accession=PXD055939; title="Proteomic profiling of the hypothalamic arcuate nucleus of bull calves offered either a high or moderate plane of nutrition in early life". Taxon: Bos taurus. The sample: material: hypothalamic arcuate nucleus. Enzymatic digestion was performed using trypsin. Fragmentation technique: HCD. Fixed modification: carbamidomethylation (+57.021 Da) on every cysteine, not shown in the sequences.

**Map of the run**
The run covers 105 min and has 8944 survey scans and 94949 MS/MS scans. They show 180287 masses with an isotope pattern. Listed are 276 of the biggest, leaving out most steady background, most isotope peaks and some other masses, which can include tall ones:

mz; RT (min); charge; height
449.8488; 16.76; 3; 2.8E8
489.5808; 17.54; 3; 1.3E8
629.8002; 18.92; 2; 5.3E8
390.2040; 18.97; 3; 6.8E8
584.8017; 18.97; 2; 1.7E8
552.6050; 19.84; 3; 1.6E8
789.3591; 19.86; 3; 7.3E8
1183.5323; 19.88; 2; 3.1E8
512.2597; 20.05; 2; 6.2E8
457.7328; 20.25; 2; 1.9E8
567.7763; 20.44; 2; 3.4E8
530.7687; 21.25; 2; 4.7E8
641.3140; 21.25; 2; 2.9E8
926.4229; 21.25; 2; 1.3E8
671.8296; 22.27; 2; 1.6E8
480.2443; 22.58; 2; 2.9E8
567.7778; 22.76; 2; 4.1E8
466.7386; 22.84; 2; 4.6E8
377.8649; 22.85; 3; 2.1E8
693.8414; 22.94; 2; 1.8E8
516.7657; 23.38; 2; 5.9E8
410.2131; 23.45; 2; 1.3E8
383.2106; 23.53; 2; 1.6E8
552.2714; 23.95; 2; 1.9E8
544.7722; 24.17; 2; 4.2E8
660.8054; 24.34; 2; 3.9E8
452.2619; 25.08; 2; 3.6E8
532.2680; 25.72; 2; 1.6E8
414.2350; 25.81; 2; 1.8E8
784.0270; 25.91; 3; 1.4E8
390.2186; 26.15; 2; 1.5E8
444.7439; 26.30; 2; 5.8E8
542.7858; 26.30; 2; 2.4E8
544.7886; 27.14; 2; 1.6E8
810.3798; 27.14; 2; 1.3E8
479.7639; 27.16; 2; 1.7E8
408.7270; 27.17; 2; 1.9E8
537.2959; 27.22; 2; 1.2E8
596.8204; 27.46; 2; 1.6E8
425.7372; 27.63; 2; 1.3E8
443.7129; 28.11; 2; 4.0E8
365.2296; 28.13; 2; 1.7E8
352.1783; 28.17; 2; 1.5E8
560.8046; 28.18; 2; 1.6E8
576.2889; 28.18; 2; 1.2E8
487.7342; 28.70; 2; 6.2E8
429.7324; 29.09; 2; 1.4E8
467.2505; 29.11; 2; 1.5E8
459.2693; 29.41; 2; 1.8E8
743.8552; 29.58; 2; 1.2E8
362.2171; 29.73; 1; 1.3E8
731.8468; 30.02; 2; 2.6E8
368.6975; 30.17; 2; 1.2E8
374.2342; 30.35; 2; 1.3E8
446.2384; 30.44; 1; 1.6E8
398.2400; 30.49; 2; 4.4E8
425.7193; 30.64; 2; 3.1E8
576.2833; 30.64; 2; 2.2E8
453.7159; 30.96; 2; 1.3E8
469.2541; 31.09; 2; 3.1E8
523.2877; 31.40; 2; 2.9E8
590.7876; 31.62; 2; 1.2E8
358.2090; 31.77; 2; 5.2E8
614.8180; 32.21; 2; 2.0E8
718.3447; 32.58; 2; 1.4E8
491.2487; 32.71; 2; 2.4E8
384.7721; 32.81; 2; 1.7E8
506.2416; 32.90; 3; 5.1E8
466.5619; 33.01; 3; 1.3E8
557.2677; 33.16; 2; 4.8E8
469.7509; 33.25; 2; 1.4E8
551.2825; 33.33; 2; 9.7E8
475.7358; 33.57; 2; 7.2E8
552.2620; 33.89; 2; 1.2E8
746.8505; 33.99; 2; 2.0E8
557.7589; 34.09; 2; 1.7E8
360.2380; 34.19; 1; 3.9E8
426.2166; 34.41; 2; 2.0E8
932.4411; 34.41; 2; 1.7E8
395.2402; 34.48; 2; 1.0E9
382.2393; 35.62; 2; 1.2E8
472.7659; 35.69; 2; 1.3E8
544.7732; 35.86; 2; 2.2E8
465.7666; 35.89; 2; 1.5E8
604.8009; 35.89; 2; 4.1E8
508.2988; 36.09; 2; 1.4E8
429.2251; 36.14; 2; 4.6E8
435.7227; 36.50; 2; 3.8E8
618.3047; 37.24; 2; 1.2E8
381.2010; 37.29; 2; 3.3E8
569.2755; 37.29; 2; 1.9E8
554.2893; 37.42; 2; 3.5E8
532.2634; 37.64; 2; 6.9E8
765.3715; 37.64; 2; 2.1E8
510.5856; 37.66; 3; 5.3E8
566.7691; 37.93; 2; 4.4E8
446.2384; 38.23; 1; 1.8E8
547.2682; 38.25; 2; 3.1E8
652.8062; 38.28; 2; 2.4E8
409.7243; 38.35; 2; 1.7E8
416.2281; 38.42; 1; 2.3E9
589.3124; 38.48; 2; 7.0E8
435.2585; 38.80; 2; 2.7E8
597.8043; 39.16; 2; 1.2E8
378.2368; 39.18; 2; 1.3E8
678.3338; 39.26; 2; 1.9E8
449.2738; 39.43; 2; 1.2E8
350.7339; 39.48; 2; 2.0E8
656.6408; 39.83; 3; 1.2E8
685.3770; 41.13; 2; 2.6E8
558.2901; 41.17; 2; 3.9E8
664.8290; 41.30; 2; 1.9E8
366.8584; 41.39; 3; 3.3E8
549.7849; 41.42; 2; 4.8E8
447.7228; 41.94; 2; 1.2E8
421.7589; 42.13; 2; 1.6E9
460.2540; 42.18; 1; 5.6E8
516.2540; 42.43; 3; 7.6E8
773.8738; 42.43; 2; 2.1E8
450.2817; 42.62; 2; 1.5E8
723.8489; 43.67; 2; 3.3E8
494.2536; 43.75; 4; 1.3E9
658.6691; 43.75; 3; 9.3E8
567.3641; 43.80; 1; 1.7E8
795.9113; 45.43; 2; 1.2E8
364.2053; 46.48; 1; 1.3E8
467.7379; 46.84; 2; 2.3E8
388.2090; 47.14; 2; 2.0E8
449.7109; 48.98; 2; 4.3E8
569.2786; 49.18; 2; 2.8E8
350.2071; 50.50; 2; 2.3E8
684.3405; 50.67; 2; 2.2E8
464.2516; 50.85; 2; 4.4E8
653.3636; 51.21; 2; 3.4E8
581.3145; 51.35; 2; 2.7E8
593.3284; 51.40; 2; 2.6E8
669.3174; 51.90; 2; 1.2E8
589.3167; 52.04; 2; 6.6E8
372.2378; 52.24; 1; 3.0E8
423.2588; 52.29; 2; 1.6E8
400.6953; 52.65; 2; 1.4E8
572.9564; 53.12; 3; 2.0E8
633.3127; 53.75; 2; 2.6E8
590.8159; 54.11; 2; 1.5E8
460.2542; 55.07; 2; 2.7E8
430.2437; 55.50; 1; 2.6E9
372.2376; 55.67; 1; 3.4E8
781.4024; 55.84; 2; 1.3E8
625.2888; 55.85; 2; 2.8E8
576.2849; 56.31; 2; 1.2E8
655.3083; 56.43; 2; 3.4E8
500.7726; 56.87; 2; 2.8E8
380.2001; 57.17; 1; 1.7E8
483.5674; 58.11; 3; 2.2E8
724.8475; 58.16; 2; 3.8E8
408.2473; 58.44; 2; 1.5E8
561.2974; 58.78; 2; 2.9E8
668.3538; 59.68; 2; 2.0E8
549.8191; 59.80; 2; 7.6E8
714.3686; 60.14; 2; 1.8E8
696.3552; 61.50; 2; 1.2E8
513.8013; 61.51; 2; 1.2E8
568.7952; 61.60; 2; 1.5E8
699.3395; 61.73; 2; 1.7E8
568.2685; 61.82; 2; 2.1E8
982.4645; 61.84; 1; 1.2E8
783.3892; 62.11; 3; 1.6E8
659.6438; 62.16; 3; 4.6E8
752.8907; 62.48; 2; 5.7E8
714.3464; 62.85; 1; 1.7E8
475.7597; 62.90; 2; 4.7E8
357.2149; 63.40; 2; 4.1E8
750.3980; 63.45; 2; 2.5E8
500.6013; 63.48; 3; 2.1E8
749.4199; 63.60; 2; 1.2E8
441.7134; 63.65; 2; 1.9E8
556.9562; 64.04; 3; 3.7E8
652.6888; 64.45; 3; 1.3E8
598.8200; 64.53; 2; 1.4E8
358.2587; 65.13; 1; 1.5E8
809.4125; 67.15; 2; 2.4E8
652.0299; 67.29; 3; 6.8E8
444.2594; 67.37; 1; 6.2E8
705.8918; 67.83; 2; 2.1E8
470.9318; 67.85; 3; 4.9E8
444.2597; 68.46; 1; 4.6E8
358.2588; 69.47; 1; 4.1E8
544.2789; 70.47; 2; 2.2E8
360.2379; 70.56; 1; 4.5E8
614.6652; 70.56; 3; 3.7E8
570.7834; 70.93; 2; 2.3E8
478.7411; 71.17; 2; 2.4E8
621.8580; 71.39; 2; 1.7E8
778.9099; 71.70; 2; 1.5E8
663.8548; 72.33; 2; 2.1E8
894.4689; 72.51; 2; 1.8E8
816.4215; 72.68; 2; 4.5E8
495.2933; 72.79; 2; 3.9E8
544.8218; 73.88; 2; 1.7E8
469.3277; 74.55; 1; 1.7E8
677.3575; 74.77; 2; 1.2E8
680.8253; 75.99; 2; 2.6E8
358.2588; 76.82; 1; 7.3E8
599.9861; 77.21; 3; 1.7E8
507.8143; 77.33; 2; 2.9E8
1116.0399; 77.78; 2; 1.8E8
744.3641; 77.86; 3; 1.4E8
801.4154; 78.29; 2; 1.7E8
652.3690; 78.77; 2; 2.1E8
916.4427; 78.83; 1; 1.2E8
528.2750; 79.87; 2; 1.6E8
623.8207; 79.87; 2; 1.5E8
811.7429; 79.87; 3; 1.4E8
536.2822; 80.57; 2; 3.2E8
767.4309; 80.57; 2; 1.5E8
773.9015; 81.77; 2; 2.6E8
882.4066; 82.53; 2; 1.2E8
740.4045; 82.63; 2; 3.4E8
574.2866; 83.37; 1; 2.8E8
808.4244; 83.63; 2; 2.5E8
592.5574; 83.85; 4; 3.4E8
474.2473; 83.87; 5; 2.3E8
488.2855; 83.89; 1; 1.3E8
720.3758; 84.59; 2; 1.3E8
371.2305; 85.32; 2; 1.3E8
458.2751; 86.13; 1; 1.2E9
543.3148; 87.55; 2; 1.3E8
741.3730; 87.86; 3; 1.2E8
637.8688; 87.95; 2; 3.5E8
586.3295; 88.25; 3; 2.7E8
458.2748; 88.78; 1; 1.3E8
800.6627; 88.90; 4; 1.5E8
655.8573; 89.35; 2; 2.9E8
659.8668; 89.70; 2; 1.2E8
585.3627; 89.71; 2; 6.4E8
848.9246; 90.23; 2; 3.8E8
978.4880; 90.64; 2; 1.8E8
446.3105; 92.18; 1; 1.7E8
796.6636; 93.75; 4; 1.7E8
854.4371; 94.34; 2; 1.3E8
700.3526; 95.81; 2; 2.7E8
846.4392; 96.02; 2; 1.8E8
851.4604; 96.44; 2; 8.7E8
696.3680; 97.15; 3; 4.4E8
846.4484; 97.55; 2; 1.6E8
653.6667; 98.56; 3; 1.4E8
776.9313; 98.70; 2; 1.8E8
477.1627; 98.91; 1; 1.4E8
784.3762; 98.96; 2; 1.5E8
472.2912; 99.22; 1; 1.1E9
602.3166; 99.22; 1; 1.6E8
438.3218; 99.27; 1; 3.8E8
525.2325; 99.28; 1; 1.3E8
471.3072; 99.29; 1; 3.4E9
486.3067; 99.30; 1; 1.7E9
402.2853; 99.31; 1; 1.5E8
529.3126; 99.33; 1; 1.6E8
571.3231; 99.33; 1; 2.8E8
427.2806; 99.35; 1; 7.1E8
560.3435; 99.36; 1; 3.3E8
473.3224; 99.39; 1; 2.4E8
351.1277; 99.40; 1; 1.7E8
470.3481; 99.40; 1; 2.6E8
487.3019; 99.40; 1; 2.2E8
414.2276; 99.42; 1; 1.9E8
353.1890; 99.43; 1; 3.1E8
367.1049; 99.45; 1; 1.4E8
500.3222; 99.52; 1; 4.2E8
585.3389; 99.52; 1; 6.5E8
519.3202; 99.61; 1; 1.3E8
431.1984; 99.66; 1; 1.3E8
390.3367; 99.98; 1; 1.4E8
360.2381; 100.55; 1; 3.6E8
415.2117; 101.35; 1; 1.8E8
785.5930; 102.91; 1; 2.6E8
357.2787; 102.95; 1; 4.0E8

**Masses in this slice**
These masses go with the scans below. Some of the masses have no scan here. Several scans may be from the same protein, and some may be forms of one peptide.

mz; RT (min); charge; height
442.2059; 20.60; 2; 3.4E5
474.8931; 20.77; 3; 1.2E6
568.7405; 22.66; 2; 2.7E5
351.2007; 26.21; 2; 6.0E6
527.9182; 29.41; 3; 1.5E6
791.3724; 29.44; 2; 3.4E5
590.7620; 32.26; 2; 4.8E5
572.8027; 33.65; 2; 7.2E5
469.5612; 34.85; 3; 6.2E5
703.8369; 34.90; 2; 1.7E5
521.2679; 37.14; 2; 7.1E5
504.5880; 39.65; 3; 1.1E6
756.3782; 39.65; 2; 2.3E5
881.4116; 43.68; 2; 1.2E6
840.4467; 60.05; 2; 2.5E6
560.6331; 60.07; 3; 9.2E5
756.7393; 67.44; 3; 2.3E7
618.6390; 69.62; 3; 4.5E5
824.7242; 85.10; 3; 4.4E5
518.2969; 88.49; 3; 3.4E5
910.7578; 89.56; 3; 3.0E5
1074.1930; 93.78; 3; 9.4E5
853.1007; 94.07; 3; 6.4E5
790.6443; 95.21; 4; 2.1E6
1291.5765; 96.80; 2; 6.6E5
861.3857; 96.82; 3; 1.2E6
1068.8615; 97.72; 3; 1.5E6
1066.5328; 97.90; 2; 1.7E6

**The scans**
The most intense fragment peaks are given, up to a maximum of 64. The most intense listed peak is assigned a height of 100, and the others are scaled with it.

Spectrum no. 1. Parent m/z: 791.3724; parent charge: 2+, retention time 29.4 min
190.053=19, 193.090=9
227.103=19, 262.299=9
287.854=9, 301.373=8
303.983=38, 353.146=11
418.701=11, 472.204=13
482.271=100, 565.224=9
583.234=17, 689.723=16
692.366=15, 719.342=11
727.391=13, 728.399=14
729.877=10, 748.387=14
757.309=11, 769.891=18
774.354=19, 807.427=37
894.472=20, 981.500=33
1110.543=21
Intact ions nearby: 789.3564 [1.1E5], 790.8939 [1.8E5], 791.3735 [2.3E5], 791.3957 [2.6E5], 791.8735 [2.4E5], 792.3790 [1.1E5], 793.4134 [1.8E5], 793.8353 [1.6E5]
Matched peaks:
y4: 482.27
y7: 807.43
y8: 894.47
y9: 981.50
y10: 1110.54
y13++: 719.34
b5: 472.20
y6-H2O: 692.37
b4-H2O: 353.15
b6-H2O: 583.23
b8-H2O: 757.31
internal PE: 227.10
Match: SGPETESSPLDPHTK
Chance of being right: 90%
Also possible: nothing close
Protein: Nidogen-2 (NID2, A7E306)

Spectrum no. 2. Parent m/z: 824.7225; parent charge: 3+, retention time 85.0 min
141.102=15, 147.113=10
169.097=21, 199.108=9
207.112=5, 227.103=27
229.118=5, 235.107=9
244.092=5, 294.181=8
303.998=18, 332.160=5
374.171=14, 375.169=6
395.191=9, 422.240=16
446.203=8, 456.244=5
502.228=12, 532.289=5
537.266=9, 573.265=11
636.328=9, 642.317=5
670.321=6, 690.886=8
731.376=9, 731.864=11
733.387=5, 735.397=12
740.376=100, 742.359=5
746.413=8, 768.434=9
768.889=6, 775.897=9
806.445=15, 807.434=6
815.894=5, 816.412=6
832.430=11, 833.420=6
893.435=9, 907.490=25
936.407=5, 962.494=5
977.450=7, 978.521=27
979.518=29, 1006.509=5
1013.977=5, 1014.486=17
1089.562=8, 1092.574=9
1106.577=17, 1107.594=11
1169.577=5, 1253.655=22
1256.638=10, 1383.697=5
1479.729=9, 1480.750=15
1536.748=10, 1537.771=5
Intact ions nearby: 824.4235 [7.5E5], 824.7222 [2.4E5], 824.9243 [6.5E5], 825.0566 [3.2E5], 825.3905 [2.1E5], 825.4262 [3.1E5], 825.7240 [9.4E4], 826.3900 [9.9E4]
Matched peaks:
y1: 147.11
y7: 832.43
y9: 1092.57
y13: 1536.75
y17++: 1013.98
b2: 169.10
b3: 332.16
b4: 446.20
b8: 936.41
a2: 141.10
Match: PAYNPYTEPSMEIFSYHQGLK
Chance of being right: 90%
Also possible: nothing close
Protein: Phenylalanine--tRNA ligase alpha subunit (FARSA, A7MBD4)

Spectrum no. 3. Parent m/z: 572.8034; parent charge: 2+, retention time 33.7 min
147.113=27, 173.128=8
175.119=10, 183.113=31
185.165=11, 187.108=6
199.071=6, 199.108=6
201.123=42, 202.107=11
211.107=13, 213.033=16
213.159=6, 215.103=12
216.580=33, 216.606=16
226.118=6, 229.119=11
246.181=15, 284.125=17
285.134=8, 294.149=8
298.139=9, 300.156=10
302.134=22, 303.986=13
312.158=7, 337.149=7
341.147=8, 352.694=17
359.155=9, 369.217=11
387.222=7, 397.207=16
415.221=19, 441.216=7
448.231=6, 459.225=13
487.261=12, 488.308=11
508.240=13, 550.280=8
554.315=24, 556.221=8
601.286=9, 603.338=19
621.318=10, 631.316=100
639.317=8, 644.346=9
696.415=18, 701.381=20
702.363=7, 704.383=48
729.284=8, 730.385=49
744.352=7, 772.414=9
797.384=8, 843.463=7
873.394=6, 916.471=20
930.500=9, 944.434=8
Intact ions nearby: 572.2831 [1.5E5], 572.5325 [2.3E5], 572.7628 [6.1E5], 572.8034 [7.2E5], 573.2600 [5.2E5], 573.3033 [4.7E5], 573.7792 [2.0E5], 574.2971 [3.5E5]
Matched peaks:
y1: 175.12
y5: 487.26
y7: 631.32
y8: 730.39
y9: 843.46
y10: 930.50
b2: 215.10
b3: 302.13
b4: 415.22
b3-H2O: 284.13
b4-H2O: 397.21
a2: 187.11
a4: 387.22
internal GPA: 226.12
Match: VDSLVGSGPASR
Chance of being right: 99%
Also possible: nothing close
Protein: Endosialin (CD248, E1BC38)

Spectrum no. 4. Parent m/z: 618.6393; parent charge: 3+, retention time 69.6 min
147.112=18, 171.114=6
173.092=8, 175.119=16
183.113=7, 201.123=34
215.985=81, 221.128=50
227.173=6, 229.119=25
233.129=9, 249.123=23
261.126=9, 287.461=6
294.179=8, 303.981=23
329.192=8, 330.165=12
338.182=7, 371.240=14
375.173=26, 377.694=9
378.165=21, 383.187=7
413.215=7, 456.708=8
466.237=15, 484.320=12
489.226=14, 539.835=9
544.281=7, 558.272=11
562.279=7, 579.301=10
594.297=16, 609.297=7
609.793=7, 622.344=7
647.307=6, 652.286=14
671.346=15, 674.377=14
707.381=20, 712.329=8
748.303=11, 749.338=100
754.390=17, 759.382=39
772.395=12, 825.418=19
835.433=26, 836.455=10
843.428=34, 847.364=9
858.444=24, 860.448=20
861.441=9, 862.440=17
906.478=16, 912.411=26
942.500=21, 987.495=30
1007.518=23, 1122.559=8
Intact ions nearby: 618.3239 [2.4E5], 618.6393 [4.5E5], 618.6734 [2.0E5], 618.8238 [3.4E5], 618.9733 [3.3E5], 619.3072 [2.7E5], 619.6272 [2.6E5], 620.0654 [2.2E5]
Matched peaks:
y1: 175.12
y3: 329.19
y4: 489.23
y5: 652.29
y6: 749.34
y6++: 375.17
y7: 912.41
y7++: 456.71
b3: 338.18
b5: 558.27
b6: 671.35
b7: 772.40
b8: 843.43
b9: 942.50
b7-H2O: 754.39
b7-H2O++: 377.69
b8-H2O: 825.42
b8-H2O++: 413.22
b10-H2O++: 544.28
Match: SHLYGITAVYPYCPGR
Chance of being right: 98%
Also possible: nothing close
Protein: Nidogen-2 (NID2, A7E306)
Apparently also in the isolation window: TFEVCDLPVR (2+, m/z 618.31): b2 249.12, y3 371.24, b3 378.17, y4 484.32, y6 759.38, y7 858.44, y8 987.50

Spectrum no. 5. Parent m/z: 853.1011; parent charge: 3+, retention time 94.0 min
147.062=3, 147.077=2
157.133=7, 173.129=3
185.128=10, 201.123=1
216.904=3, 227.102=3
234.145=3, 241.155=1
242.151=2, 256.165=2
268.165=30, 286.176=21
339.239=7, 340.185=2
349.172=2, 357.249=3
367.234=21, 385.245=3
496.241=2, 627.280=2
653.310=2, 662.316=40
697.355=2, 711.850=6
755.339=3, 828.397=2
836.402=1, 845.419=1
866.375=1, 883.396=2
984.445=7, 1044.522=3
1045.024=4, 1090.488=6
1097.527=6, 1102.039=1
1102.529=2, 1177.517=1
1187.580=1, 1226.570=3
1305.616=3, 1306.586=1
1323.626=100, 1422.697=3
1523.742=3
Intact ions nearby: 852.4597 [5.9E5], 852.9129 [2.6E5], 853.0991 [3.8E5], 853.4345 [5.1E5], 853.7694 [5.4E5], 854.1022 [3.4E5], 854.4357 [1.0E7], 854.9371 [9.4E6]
Matched peaks:
y17++: 1044.52
y18++: 1102.04
b2: 185.13
b3: 256.17
y6-NH3: 697.36
a2: 157.13
y17++ iso1: 1045.02
Match: AIAVDPIQGNLYWTDWNREAPK
Chance of being right: 60%
Also possible: nothing close
Protein: Nidogen-2 (NID2, A7E306), if the peptide is right

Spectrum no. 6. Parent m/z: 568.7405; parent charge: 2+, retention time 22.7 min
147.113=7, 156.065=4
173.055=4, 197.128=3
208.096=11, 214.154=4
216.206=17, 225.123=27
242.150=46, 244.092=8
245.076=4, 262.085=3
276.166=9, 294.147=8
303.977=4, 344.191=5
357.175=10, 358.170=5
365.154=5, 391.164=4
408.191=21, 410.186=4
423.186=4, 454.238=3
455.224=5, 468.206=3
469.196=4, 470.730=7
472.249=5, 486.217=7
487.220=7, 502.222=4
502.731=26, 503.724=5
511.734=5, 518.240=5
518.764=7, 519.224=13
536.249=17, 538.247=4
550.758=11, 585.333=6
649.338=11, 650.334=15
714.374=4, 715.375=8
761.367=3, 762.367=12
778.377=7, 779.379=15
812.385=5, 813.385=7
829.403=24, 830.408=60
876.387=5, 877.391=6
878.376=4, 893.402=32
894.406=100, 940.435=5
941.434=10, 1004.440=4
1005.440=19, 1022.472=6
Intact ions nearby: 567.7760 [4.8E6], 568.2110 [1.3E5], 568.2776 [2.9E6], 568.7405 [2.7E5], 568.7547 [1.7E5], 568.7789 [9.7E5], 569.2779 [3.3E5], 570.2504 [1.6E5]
Matched peaks:
y1: 147.11
y6: 762.37
y7: 877.39
b2: 173.06
y9-NH3: 1004.44
y9-H2O++: 502.22
Match: DGSDPYEEPK
Chance of being right: 90%
Also possible: nothing close
Protein: Ethanolamine-phosphate cytidylyltransferase (PCYT2, Q5EA75)

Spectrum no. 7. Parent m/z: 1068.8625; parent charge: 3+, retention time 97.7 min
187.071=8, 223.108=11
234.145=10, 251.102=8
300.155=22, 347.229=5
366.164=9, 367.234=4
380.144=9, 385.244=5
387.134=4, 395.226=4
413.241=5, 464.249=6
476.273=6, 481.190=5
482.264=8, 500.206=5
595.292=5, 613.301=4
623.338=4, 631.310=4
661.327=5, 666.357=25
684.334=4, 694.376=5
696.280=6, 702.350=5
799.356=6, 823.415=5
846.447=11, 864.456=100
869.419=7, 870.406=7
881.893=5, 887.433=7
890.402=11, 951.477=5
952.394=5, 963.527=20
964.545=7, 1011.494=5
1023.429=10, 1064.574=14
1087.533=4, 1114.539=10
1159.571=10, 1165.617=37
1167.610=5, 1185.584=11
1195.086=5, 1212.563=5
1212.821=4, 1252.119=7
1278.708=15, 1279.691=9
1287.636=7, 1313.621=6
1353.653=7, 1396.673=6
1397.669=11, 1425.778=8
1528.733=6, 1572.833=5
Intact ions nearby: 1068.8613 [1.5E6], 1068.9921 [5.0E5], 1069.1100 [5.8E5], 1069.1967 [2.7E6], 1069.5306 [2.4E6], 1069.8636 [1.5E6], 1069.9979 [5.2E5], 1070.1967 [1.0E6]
Matched peaks:
y6: 666.36
y8: 864.46
y9: 963.53
y9++: 482.26
y10: 1064.57
y11: 1165.62
y12: 1278.71
y13: 1425.78
y14: 1572.83
y20++: 1087.53
y22++: 1159.57
y23++: 1195.09
y24++: 1252.12
y25++: 1287.64
y27++: 1396.67
b2: 187.07
b3: 300.16
b4: 413.24
b6: 631.31
b7: 702.35
b9: 887.43
y8-H2O: 846.45
b4-H2O: 395.23
b6-H2O: 613.30
b7-H2O: 684.33
b8-NH3: 799.36
b9-H2O: 869.42
b9-NH3: 870.41
a4: 385.24
internal PTPHLD: 661.33
Match: EGLLSMANAGSNTNGSQFFITTVPTPHLDGK
Chance of being right: 99%
Also possible: nothing close
Protein: Peptidyl-prolyl cis-trans isomerase D (PPID, P26882)

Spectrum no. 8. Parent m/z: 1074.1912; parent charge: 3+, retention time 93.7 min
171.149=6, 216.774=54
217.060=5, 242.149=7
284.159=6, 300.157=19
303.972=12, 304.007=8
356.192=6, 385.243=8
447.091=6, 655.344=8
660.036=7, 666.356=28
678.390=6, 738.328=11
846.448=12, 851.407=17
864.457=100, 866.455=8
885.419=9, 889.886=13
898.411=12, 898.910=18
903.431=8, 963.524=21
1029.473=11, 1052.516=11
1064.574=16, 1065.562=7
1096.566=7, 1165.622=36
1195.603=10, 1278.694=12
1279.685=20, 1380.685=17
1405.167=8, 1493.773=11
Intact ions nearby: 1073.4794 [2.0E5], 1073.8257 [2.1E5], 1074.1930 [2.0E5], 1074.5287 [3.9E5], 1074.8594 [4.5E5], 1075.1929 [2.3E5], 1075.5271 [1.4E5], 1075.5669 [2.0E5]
Compared with scan 7, this peptide measures about 15.99 Da heavier. The peaks in common include scan 7's b3, y6, y8, y9, y10, y11 and y12. Shifted by that mass: scan 7's b9 to 903.43.
Matched peaks:
y6: 666.36
y8: 864.46
y9: 963.52
y10: 1064.57
y11: 1165.62
y12: 1278.69
b3: 300.16
b9: 903.43
y8-H2O: 846.45
b9-H2O: 885.42
b11-H2O: 1029.47
Match: EGLLSM(ox)ANAGSNTNGSQFFITTVPTPHLDGK
Chance of being right: 90%
Also possible: nothing close
Protein: Peptidyl-prolyl cis-trans isomerase D (PPID, P26882)

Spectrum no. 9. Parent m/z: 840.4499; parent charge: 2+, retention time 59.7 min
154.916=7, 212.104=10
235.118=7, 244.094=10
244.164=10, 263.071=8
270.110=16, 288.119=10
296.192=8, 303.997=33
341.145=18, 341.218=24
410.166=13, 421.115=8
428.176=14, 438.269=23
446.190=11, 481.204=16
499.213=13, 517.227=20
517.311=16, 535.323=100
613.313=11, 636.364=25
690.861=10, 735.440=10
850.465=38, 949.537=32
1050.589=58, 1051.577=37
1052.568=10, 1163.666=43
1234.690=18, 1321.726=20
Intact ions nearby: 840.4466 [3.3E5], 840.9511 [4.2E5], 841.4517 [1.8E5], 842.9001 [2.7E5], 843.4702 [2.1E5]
Matched peaks:
y2: 244.16
y3: 341.22
y4: 438.27
y5: 535.32
y6: 636.36
y7: 735.44
y8: 850.47
y9: 949.54
y10: 1050.59
y11: 1163.67
y12: 1234.69
y13: 1321.73
b3: 288.12
b5: 446.19
b6: 517.23
b3-H2O: 270.11
b4-H2O: 341.15
b5-H2O: 428.18
b6-H2O: 499.21
Match: ADTASALTVDVTPPPPK
Chance of being right: 99%
Also possible: nothing close
Protein: Golgi reassembly stacking protein 2 (GORASP2, A0A3Q1MS08)

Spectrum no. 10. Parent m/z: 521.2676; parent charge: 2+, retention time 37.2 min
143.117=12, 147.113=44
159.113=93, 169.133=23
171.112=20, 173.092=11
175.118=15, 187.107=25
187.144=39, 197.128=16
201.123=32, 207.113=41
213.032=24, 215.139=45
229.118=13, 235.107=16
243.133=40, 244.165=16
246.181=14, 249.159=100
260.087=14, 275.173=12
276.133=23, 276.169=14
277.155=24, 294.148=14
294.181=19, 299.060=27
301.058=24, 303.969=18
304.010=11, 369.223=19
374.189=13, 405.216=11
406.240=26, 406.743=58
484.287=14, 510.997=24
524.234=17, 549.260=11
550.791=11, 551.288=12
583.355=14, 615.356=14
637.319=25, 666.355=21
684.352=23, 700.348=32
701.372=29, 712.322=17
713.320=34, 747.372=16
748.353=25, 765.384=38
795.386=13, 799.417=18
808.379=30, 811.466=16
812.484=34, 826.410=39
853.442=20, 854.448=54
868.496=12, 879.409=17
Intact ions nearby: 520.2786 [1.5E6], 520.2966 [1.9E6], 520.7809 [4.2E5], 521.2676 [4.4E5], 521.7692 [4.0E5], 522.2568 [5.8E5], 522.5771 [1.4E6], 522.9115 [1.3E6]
Matched peaks:
y1: 147.11
y2: 294.15
y4: 524.23
y5: 637.32
y6: 765.38
b2: 277.16
b3: 405.22
y6-H2O: 747.37
y6-NH3: 748.35
y6-H2O++: 374.19
a2: 249.16
Match: YIQLTEM(ox)K
Chance of being right: 99%
Also possible: nothing close
Protein: Tetratricopeptide repeat protein 9A (TTC9, G3MZ59)

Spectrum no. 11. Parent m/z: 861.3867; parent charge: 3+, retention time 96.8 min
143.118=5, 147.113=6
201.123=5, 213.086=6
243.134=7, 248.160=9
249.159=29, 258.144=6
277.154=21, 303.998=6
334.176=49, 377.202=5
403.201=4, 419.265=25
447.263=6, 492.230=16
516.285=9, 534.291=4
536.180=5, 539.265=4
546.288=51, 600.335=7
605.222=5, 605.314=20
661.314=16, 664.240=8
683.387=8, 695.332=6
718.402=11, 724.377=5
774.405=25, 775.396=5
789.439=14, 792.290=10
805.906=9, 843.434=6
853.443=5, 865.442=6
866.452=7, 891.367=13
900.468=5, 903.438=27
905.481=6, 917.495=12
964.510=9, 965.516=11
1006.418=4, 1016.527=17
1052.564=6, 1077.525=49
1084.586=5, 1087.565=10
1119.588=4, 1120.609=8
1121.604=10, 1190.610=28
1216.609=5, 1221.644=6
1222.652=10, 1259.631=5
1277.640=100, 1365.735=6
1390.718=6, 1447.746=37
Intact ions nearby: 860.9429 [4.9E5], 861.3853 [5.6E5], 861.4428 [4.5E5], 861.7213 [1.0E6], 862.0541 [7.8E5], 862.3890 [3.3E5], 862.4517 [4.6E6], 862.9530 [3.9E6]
Matched peaks:
y1: 147.11
y2: 248.16
y5: 546.29
y6: 661.31
y7: 774.41
y8: 903.44
y9: 1016.53
y10: 1087.57
y11: 1216.61
b4: 536.18
b5: 664.24
b7: 792.29
b8: 891.37
Match: M(ox)SDWQGAVDSCLEALEIDPSNTK
Chance of being right: 99%
Also possible: nothing close
Protein: Peptidyl-prolyl cis-trans isomerase D (PPID, P26882)

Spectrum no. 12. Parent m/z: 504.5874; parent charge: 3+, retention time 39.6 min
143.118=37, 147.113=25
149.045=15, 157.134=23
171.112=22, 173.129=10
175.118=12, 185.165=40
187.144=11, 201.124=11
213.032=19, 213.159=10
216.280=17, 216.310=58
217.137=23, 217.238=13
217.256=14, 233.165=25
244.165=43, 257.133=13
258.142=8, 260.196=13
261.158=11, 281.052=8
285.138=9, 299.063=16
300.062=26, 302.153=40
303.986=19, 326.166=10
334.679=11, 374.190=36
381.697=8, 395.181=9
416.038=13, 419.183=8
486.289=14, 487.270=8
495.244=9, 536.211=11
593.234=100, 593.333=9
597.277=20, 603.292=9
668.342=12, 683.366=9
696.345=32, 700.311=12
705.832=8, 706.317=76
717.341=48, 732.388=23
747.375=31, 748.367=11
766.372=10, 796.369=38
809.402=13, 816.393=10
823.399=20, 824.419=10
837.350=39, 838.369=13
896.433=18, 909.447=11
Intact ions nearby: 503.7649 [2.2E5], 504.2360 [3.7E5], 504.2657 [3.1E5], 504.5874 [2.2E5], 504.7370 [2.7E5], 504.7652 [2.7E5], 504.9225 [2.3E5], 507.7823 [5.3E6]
Matched peaks:
y1: 147.11
y2: 244.17
y5: 603.29
y5++: 302.15
y6: 717.34
b5: 597.28
b6: 696.35
y6-NH3: 700.31
Match: SPHFQVVNEETPK
Chance of being right: 99%
Also possible: nothing close
Protein: Rab GTPase-activating protein 1 (RABGAP1, F1N746)

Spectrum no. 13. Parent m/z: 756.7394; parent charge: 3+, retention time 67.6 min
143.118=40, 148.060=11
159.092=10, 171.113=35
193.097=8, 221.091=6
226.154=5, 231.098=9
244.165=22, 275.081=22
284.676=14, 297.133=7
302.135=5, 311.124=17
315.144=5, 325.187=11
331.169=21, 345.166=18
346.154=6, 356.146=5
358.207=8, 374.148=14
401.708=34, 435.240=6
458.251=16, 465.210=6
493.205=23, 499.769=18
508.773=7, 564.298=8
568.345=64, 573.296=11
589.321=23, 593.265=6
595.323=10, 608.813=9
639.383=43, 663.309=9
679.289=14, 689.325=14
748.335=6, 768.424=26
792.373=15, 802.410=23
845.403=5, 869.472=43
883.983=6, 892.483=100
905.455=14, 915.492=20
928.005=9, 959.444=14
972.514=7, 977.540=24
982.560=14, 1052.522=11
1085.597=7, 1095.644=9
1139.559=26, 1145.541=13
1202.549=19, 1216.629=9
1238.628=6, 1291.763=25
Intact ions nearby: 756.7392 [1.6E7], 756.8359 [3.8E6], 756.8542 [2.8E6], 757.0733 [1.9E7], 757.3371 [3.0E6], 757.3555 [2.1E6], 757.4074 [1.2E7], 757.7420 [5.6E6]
Matched peaks:
y9: 1139.56
b7: 768.42
b8: 915.49
Match: TISQIPQFTLNFVEFNLEK
Chance of being right: 35%
Also possible: AALAHHTRASEPRAAGASLHSR isolated at M+1, probability 5%
Protein: Voltage-gated inwardly rectifying potassium channel KCNH2 (KCNH6, A0AAA9TG60), if the peptide is right
Apparently also in the isolation window: CNVSFLLSEDGSGK (2+, m/z 756.85): b2 275.08, b3 374.15, y7 679.29, y8 792.37, y9 905.46, y10 1052.52, y12 1238.63

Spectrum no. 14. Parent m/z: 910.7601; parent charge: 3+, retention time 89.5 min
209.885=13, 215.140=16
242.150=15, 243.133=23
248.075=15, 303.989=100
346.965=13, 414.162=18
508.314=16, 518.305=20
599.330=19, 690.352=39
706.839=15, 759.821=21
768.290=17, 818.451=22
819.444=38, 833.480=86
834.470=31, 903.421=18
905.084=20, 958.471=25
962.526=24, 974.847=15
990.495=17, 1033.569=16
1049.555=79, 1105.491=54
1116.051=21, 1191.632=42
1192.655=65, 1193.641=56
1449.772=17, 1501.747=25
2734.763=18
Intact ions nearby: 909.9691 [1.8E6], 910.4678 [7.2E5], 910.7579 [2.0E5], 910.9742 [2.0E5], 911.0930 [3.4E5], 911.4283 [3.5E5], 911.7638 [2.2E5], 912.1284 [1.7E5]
Matched peaks:
y4: 508.31
y7: 833.48
y8: 962.53
y9: 1049.56
b5: 518.31
b10: 1105.49
b14++: 759.82
p-NH3+++: 905.08
internal PSDN: 414.16
Match: VPLAHPEDMDPSDNYSEPIDTIFK
Chance of being right: 90%
Also possible: nothing close
Protein: Rho GTPase-activating protein 5 (ARHGAP5, E1BM23)

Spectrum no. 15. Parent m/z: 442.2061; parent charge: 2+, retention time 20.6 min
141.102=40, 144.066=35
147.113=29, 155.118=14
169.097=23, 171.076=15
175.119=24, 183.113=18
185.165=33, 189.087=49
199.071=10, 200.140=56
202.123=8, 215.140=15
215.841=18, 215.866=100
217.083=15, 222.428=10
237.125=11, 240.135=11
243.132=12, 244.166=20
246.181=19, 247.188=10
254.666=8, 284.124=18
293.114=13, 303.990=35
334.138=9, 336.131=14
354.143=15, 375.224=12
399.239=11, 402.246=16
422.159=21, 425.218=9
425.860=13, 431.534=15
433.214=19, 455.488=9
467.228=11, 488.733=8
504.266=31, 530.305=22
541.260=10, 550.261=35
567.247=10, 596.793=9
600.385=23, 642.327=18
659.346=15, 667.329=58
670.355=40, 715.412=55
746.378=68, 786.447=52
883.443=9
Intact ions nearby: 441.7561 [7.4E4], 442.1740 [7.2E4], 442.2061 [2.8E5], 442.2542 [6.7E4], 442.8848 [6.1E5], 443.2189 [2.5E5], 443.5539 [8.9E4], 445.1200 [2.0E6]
Matched peaks:
y1: 147.11
y2: 246.18
y3: 375.22
y4: 504.27
y5: 667.33
b2: 217.08
b2-H2O: 199.07
a2: 189.09
Match: DTYEEVK
Chance of being right: 99%
Also possible: nothing close
Protein: Ethanolamine-phosphate cytidylyltransferase (PCYT2, Q5EA75)

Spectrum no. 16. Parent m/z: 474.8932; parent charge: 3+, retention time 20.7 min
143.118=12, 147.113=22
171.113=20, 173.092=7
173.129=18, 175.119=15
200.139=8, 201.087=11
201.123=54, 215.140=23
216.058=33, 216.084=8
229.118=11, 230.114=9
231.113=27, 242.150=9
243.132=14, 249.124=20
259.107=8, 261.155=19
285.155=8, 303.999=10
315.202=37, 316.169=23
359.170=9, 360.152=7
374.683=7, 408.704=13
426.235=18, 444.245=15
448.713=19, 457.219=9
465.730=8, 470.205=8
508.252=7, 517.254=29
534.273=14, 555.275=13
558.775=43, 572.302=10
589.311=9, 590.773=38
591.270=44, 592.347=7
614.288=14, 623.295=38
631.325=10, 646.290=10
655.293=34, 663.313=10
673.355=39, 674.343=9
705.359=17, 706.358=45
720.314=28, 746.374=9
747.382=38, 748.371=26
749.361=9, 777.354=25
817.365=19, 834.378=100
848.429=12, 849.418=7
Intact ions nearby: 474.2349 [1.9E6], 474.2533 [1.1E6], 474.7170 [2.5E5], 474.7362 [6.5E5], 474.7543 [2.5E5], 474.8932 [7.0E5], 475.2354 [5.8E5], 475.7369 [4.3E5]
Matched peaks:
y1: 175.12
y5: 631.33
y5++: 316.17
y9++: 517.25
y10++: 590.77
y11++: 655.29
b2: 243.13
y9-H2O++: 508.25
y10-CH4SO++: 558.78
y11-CH4SO++: 623.30
y11-H2O++: 646.29
a2: 215.14
y10++ iso1: 591.27
Match: IEM(ox)SSLDGENRR
Chance of being right: 90%
Also possible: nothing close
Protein: Nidogen-2 (NID2, A7E306)
Apparently also in the isolation window: IGNECLNK (2+, m/z 474.23): y1 147.11, b2 171.11, y2 261.16, b3 285.16, y4 534.27, y5 663.31, y6 777.35, y7 834.38

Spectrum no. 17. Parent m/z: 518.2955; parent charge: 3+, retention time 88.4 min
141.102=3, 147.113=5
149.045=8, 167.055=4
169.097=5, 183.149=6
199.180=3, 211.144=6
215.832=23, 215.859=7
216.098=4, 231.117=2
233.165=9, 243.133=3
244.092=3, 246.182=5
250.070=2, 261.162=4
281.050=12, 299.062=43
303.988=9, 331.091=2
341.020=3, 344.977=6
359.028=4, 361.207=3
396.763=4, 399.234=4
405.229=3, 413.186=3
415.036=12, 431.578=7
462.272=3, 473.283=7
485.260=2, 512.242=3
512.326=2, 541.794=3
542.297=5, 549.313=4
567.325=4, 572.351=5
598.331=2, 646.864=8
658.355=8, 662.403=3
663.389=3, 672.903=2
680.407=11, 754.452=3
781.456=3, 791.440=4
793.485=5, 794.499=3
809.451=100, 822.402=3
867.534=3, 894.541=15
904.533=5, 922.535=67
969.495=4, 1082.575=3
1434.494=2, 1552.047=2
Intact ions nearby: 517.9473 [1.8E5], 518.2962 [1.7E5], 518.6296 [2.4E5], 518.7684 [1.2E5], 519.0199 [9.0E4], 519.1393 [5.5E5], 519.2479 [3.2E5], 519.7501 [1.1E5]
Matched peaks:
y1: 147.11
y9: 969.50
y9++: 485.26
y10: 1082.58
y10++: 541.79
y11++: 598.33
y12++: 646.86
y12+++: 431.58
b2: 261.16
a2: 233.17
Match: IFPLLGLHEEGLSK
Chance of being right: 90%
Also possible: nothing close
Protein: Conserved oligomeric Golgi complex subunit 4 (COG4, Q3MHG0)

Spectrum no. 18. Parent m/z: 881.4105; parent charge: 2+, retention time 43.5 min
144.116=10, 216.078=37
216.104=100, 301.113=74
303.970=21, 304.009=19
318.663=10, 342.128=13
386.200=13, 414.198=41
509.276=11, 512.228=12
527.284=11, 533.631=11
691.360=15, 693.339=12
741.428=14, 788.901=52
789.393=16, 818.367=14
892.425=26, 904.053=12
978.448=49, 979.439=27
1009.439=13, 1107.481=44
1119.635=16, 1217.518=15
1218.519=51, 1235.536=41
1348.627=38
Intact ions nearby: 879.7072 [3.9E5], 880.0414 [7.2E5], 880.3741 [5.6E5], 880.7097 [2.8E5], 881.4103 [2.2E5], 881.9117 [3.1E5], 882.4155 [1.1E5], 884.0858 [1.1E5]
Matched peaks:
y7: 691.36
y10: 978.45
y11: 1107.48
y12: 1235.54
y13: 1348.63
b3: 301.11
b4: 414.20
b5: 527.28
y12-H2O: 1217.52
y12-NH3: 1218.52
b5-H2O: 509.28
Match: GDQLLQEGDDESSAAVK
Chance of being right: 90%
Also possible: nothing close
Protein: Nidogen-2 (NID2, A7E306)

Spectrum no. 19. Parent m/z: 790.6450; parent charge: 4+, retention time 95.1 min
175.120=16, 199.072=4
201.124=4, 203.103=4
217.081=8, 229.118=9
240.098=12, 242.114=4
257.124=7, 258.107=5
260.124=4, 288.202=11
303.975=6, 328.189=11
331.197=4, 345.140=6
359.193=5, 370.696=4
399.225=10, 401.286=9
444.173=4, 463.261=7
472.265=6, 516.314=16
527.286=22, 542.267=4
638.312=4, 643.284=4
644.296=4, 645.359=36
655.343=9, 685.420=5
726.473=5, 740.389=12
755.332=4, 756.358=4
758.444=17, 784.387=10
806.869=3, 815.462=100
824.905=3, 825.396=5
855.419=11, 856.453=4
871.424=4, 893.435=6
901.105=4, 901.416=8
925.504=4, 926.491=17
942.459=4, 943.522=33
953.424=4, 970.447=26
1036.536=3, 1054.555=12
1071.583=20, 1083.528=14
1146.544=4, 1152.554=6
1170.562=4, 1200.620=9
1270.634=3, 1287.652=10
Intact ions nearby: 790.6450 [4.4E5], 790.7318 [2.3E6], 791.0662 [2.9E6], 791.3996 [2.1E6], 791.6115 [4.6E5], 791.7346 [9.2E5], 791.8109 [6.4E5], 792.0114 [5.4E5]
Matched peaks: none made
Match: none found

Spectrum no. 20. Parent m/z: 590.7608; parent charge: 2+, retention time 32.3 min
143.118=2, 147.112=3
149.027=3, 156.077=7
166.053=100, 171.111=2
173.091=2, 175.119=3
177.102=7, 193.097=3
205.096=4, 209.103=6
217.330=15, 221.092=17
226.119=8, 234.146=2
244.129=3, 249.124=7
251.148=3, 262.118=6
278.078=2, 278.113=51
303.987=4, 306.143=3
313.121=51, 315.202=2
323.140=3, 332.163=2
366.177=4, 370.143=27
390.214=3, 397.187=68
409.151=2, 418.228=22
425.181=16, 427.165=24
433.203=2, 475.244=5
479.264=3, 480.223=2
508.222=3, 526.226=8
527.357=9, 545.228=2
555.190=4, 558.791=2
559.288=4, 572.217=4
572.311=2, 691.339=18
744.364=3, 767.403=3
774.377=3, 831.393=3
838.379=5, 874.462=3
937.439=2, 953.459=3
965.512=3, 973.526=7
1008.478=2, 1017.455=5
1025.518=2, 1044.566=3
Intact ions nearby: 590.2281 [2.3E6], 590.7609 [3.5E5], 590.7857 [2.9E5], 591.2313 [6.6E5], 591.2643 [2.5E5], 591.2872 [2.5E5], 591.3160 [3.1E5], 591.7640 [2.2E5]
Matched peaks:
y1: 147.11
y6: 744.36
y7: 831.39
y9: 1017.46
b2: 221.09
y9-CH4SO: 953.46
a2: 193.10
Match: YGESSYSLM(ox)K
Chance of being right: 90%
Also possible: nothing close
Protein: Mannose receptor C-type 1 (MRC1, A0ABI0P281)
Apparently also in the isolation window: ATAVM(ox)PDGQFK (2+, m/z 590.79): b2 173.09, b3 244.13, y4 479.26, y6 691.34, y7 838.38, y8 937.44, y9 1008.48

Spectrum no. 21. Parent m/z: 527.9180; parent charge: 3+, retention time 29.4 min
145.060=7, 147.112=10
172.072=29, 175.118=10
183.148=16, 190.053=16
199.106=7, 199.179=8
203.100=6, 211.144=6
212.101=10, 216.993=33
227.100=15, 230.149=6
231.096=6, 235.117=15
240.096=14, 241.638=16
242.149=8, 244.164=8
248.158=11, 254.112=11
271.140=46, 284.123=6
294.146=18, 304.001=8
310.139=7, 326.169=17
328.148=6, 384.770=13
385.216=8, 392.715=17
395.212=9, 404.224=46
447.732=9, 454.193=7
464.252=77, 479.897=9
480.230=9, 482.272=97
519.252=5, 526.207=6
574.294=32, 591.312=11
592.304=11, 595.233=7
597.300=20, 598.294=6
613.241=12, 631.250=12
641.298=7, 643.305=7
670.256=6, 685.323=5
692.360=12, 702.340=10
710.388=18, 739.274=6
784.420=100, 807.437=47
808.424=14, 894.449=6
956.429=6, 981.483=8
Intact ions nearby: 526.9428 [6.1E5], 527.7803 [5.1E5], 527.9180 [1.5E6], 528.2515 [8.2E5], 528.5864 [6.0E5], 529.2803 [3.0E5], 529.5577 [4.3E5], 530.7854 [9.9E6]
Same neutral mass as scan 1, in a different charge state and at about the same time. Recurring here: that scan's y4, y7 and y9.
Matched peaks:
y1: 147.11
y2: 248.16
y3: 385.22
y4: 482.27
y4++: 241.64
y5: 597.30
y6: 710.39
y7: 807.44
y7++: 404.22
y8: 894.45
y8++: 447.73
y9: 981.48
y13+++: 479.90
b2: 145.06
y2-H2O: 230.15
y4-H2O: 464.25
y6-H2O: 692.36
y7-H2O++: 395.21
b5-H2O: 454.19
b7-H2O: 670.26
internal GPE: 284.12
internal PET-H2O: 310.14
internal PLD: 326.17
internal PET: 328.15
internal PETESS: 631.25
y13+++ iso1: 480.23
Match: SGPETESSPLDPHTK
Chance of being right: 99%
Also possible: nothing close
Protein: Nidogen-2 (NID2, A7E306)

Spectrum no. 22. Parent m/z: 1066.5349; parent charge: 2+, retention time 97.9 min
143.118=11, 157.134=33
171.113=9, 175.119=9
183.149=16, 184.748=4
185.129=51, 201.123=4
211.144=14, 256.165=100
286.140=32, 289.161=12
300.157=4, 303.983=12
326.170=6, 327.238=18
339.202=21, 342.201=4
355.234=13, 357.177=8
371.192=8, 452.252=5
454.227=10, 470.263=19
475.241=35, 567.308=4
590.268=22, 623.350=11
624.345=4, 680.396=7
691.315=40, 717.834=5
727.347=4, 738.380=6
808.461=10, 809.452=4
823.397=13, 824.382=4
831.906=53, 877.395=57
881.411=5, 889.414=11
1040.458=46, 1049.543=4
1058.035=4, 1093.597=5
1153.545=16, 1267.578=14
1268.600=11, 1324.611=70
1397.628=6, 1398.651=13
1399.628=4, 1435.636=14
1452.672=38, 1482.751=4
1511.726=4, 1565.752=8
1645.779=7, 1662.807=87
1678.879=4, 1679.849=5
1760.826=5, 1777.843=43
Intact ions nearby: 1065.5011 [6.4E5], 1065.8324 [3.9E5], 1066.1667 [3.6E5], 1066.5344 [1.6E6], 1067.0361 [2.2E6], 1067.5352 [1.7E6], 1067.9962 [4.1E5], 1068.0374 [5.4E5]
Matched peaks:
y1: 175.12
y2: 289.16
y3: 475.24
y4: 590.27
y5: 691.32
y6: 877.40
y7: 1040.46
y8: 1153.55
y9: 1267.58
y10: 1324.61
y11: 1452.67
y12: 1565.75
y13: 1662.81
y13++: 831.91
y14: 1777.84
y14++: 889.41
b2: 185.13
b3: 256.17
b4: 355.23
b5: 470.26
b6: 567.31
b7: 680.40
b8: 808.46
y11-NH3: 1435.64
y11-H2O++: 717.83
y13-NH3: 1645.78
y13-NH3++: 823.40
b5-H2O: 452.25
a2: 157.13
a4: 327.24
internal AV-CO: 143.12
internal AV: 171.11
internal PI-CO: 183.15
internal PI: 211.14
internal AVD: 286.14
internal DPI: 326.17
internal PIQ: 339.20
internal DPIQ: 454.23
internal PIQGNL: 623.35
Match: AIAVDPIQGNLYWTDWNR
Chance of being right: 99%
Also possible: nothing close
Protein: Nidogen-2 (NID2, A7E306)

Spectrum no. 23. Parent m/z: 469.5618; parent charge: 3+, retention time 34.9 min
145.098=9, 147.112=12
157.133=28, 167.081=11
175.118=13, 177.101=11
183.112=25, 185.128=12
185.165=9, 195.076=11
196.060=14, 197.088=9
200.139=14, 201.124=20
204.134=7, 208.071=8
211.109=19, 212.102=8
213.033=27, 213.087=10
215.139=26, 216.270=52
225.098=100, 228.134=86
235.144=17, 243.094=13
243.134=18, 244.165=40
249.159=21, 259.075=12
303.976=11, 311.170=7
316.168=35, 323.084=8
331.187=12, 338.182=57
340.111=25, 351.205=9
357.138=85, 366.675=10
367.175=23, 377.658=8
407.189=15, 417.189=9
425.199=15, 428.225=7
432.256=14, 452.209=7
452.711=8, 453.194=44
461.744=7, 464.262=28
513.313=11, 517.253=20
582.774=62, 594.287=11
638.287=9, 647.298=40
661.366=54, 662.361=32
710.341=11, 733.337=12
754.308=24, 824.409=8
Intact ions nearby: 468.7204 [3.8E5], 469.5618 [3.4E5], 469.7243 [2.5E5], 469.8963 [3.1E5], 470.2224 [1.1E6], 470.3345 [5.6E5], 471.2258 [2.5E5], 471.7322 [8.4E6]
Against scan 16, this peptide measures about 15.99 Da lighter. Shared peaks include scan 16's b2, y1, y5++ and y9++. Moved by the same mass, divided by the ion's charge: that scan's y10++ to 582.77, y11++ to 647.30.
Matched peaks:
y1: 175.12
y5++: 316.17
y9++: 517.25
y10++: 582.77
y11++: 647.30
b2: 243.13
y11-H2O++: 638.29
a2: 215.14
Match: IEMSSLDGENRR
Chance of being right: 90%
Also possible: nothing close
Protein: Nidogen-2 (NID2, A7E306)

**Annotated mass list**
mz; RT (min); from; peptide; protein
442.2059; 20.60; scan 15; DTYEEVK; PCYT2
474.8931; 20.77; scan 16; IEM(ox)SSLDGENRR; NID2
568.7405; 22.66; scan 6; DGSDPYEEPK; PCYT2
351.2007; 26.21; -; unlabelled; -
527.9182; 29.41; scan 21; SGPETESSPLDPHTK; NID2
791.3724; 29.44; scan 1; SGPETESSPLDPHTK; NID2
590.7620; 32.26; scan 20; YGESSYSLM(ox)K; MRC1
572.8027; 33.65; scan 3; VDSLVGSGPASR; CD248
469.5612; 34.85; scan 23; IEMSSLDGENRR; NID2
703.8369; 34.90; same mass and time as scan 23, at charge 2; IEMSSLDGENRR; NID2
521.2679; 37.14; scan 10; YIQLTEM(ox)K; TTC9
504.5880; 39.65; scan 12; SPHFQVVNEETPK; RABGAP1
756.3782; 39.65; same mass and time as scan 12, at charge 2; SPHFQVVNEETPK; RABGAP1
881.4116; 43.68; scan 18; GDQLLQEGDDESSAAVK; NID2
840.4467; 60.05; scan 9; ADTASALTVDVTPPPPK; GORASP2
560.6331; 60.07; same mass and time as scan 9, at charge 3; ADTASALTVDVTPPPPK; GORASP2
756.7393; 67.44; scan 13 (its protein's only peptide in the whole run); TISQIPQFTLNFVEFNLEK (only a guess); KCNH6, if the peptide is right (rests on one peptide)
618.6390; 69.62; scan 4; SHLYGITAVYPYCPGR; NID2
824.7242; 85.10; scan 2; PAYNPYTEPSMEIFSYHQGLK; FARSA
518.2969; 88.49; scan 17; IFPLLGLHEEGLSK; COG4
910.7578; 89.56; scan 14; VPLAHPEDMDPSDNYSEPIDTIFK; ARHGAP5
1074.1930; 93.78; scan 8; EGLLSM(ox)ANAGSNTNGSQFFITTVPTPHLDGK; PPID
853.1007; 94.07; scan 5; AIAVDPIQGNLYWTDWNREAPK (uncertain); NID2, if the peptide is right
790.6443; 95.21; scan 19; unlabelled; -
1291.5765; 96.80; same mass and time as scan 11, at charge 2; M(ox)SDWQGAVDSCLEALEIDPSNTK; PPID
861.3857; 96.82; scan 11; M(ox)SDWQGAVDSCLEALEIDPSNTK; PPID
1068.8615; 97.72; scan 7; EGLLSMANAGSNTNGSQFFITTVPTPHLDGK; PPID
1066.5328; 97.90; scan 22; AIAVDPIQGNLYWTDWNR; NID2

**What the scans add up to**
- Scans 1, 4, 16, 18, 21, 22 and 23: 5 peptides of Nidogen-2 (NID2, A7E306). These scans cover residues 44-60, 370-384, 1164-1181, 1186-1197 and 1289-1304 of its 1305 residues. Scan 5 may belong here too.
- Scans 6 and 15: 2 peptides of Ethanolamine-phosphate cytidylyltransferase (PCYT2, Q5EA75). These scans cover residues 124-130 and 317-326 of its 389 residues.
- Scans 7, 8 and 11: 2 peptides of Peptidyl-prolyl cis-trans isomerase D (PPID, P26882). These scans cover residues 115-145 and 286-308 of its 370 residues.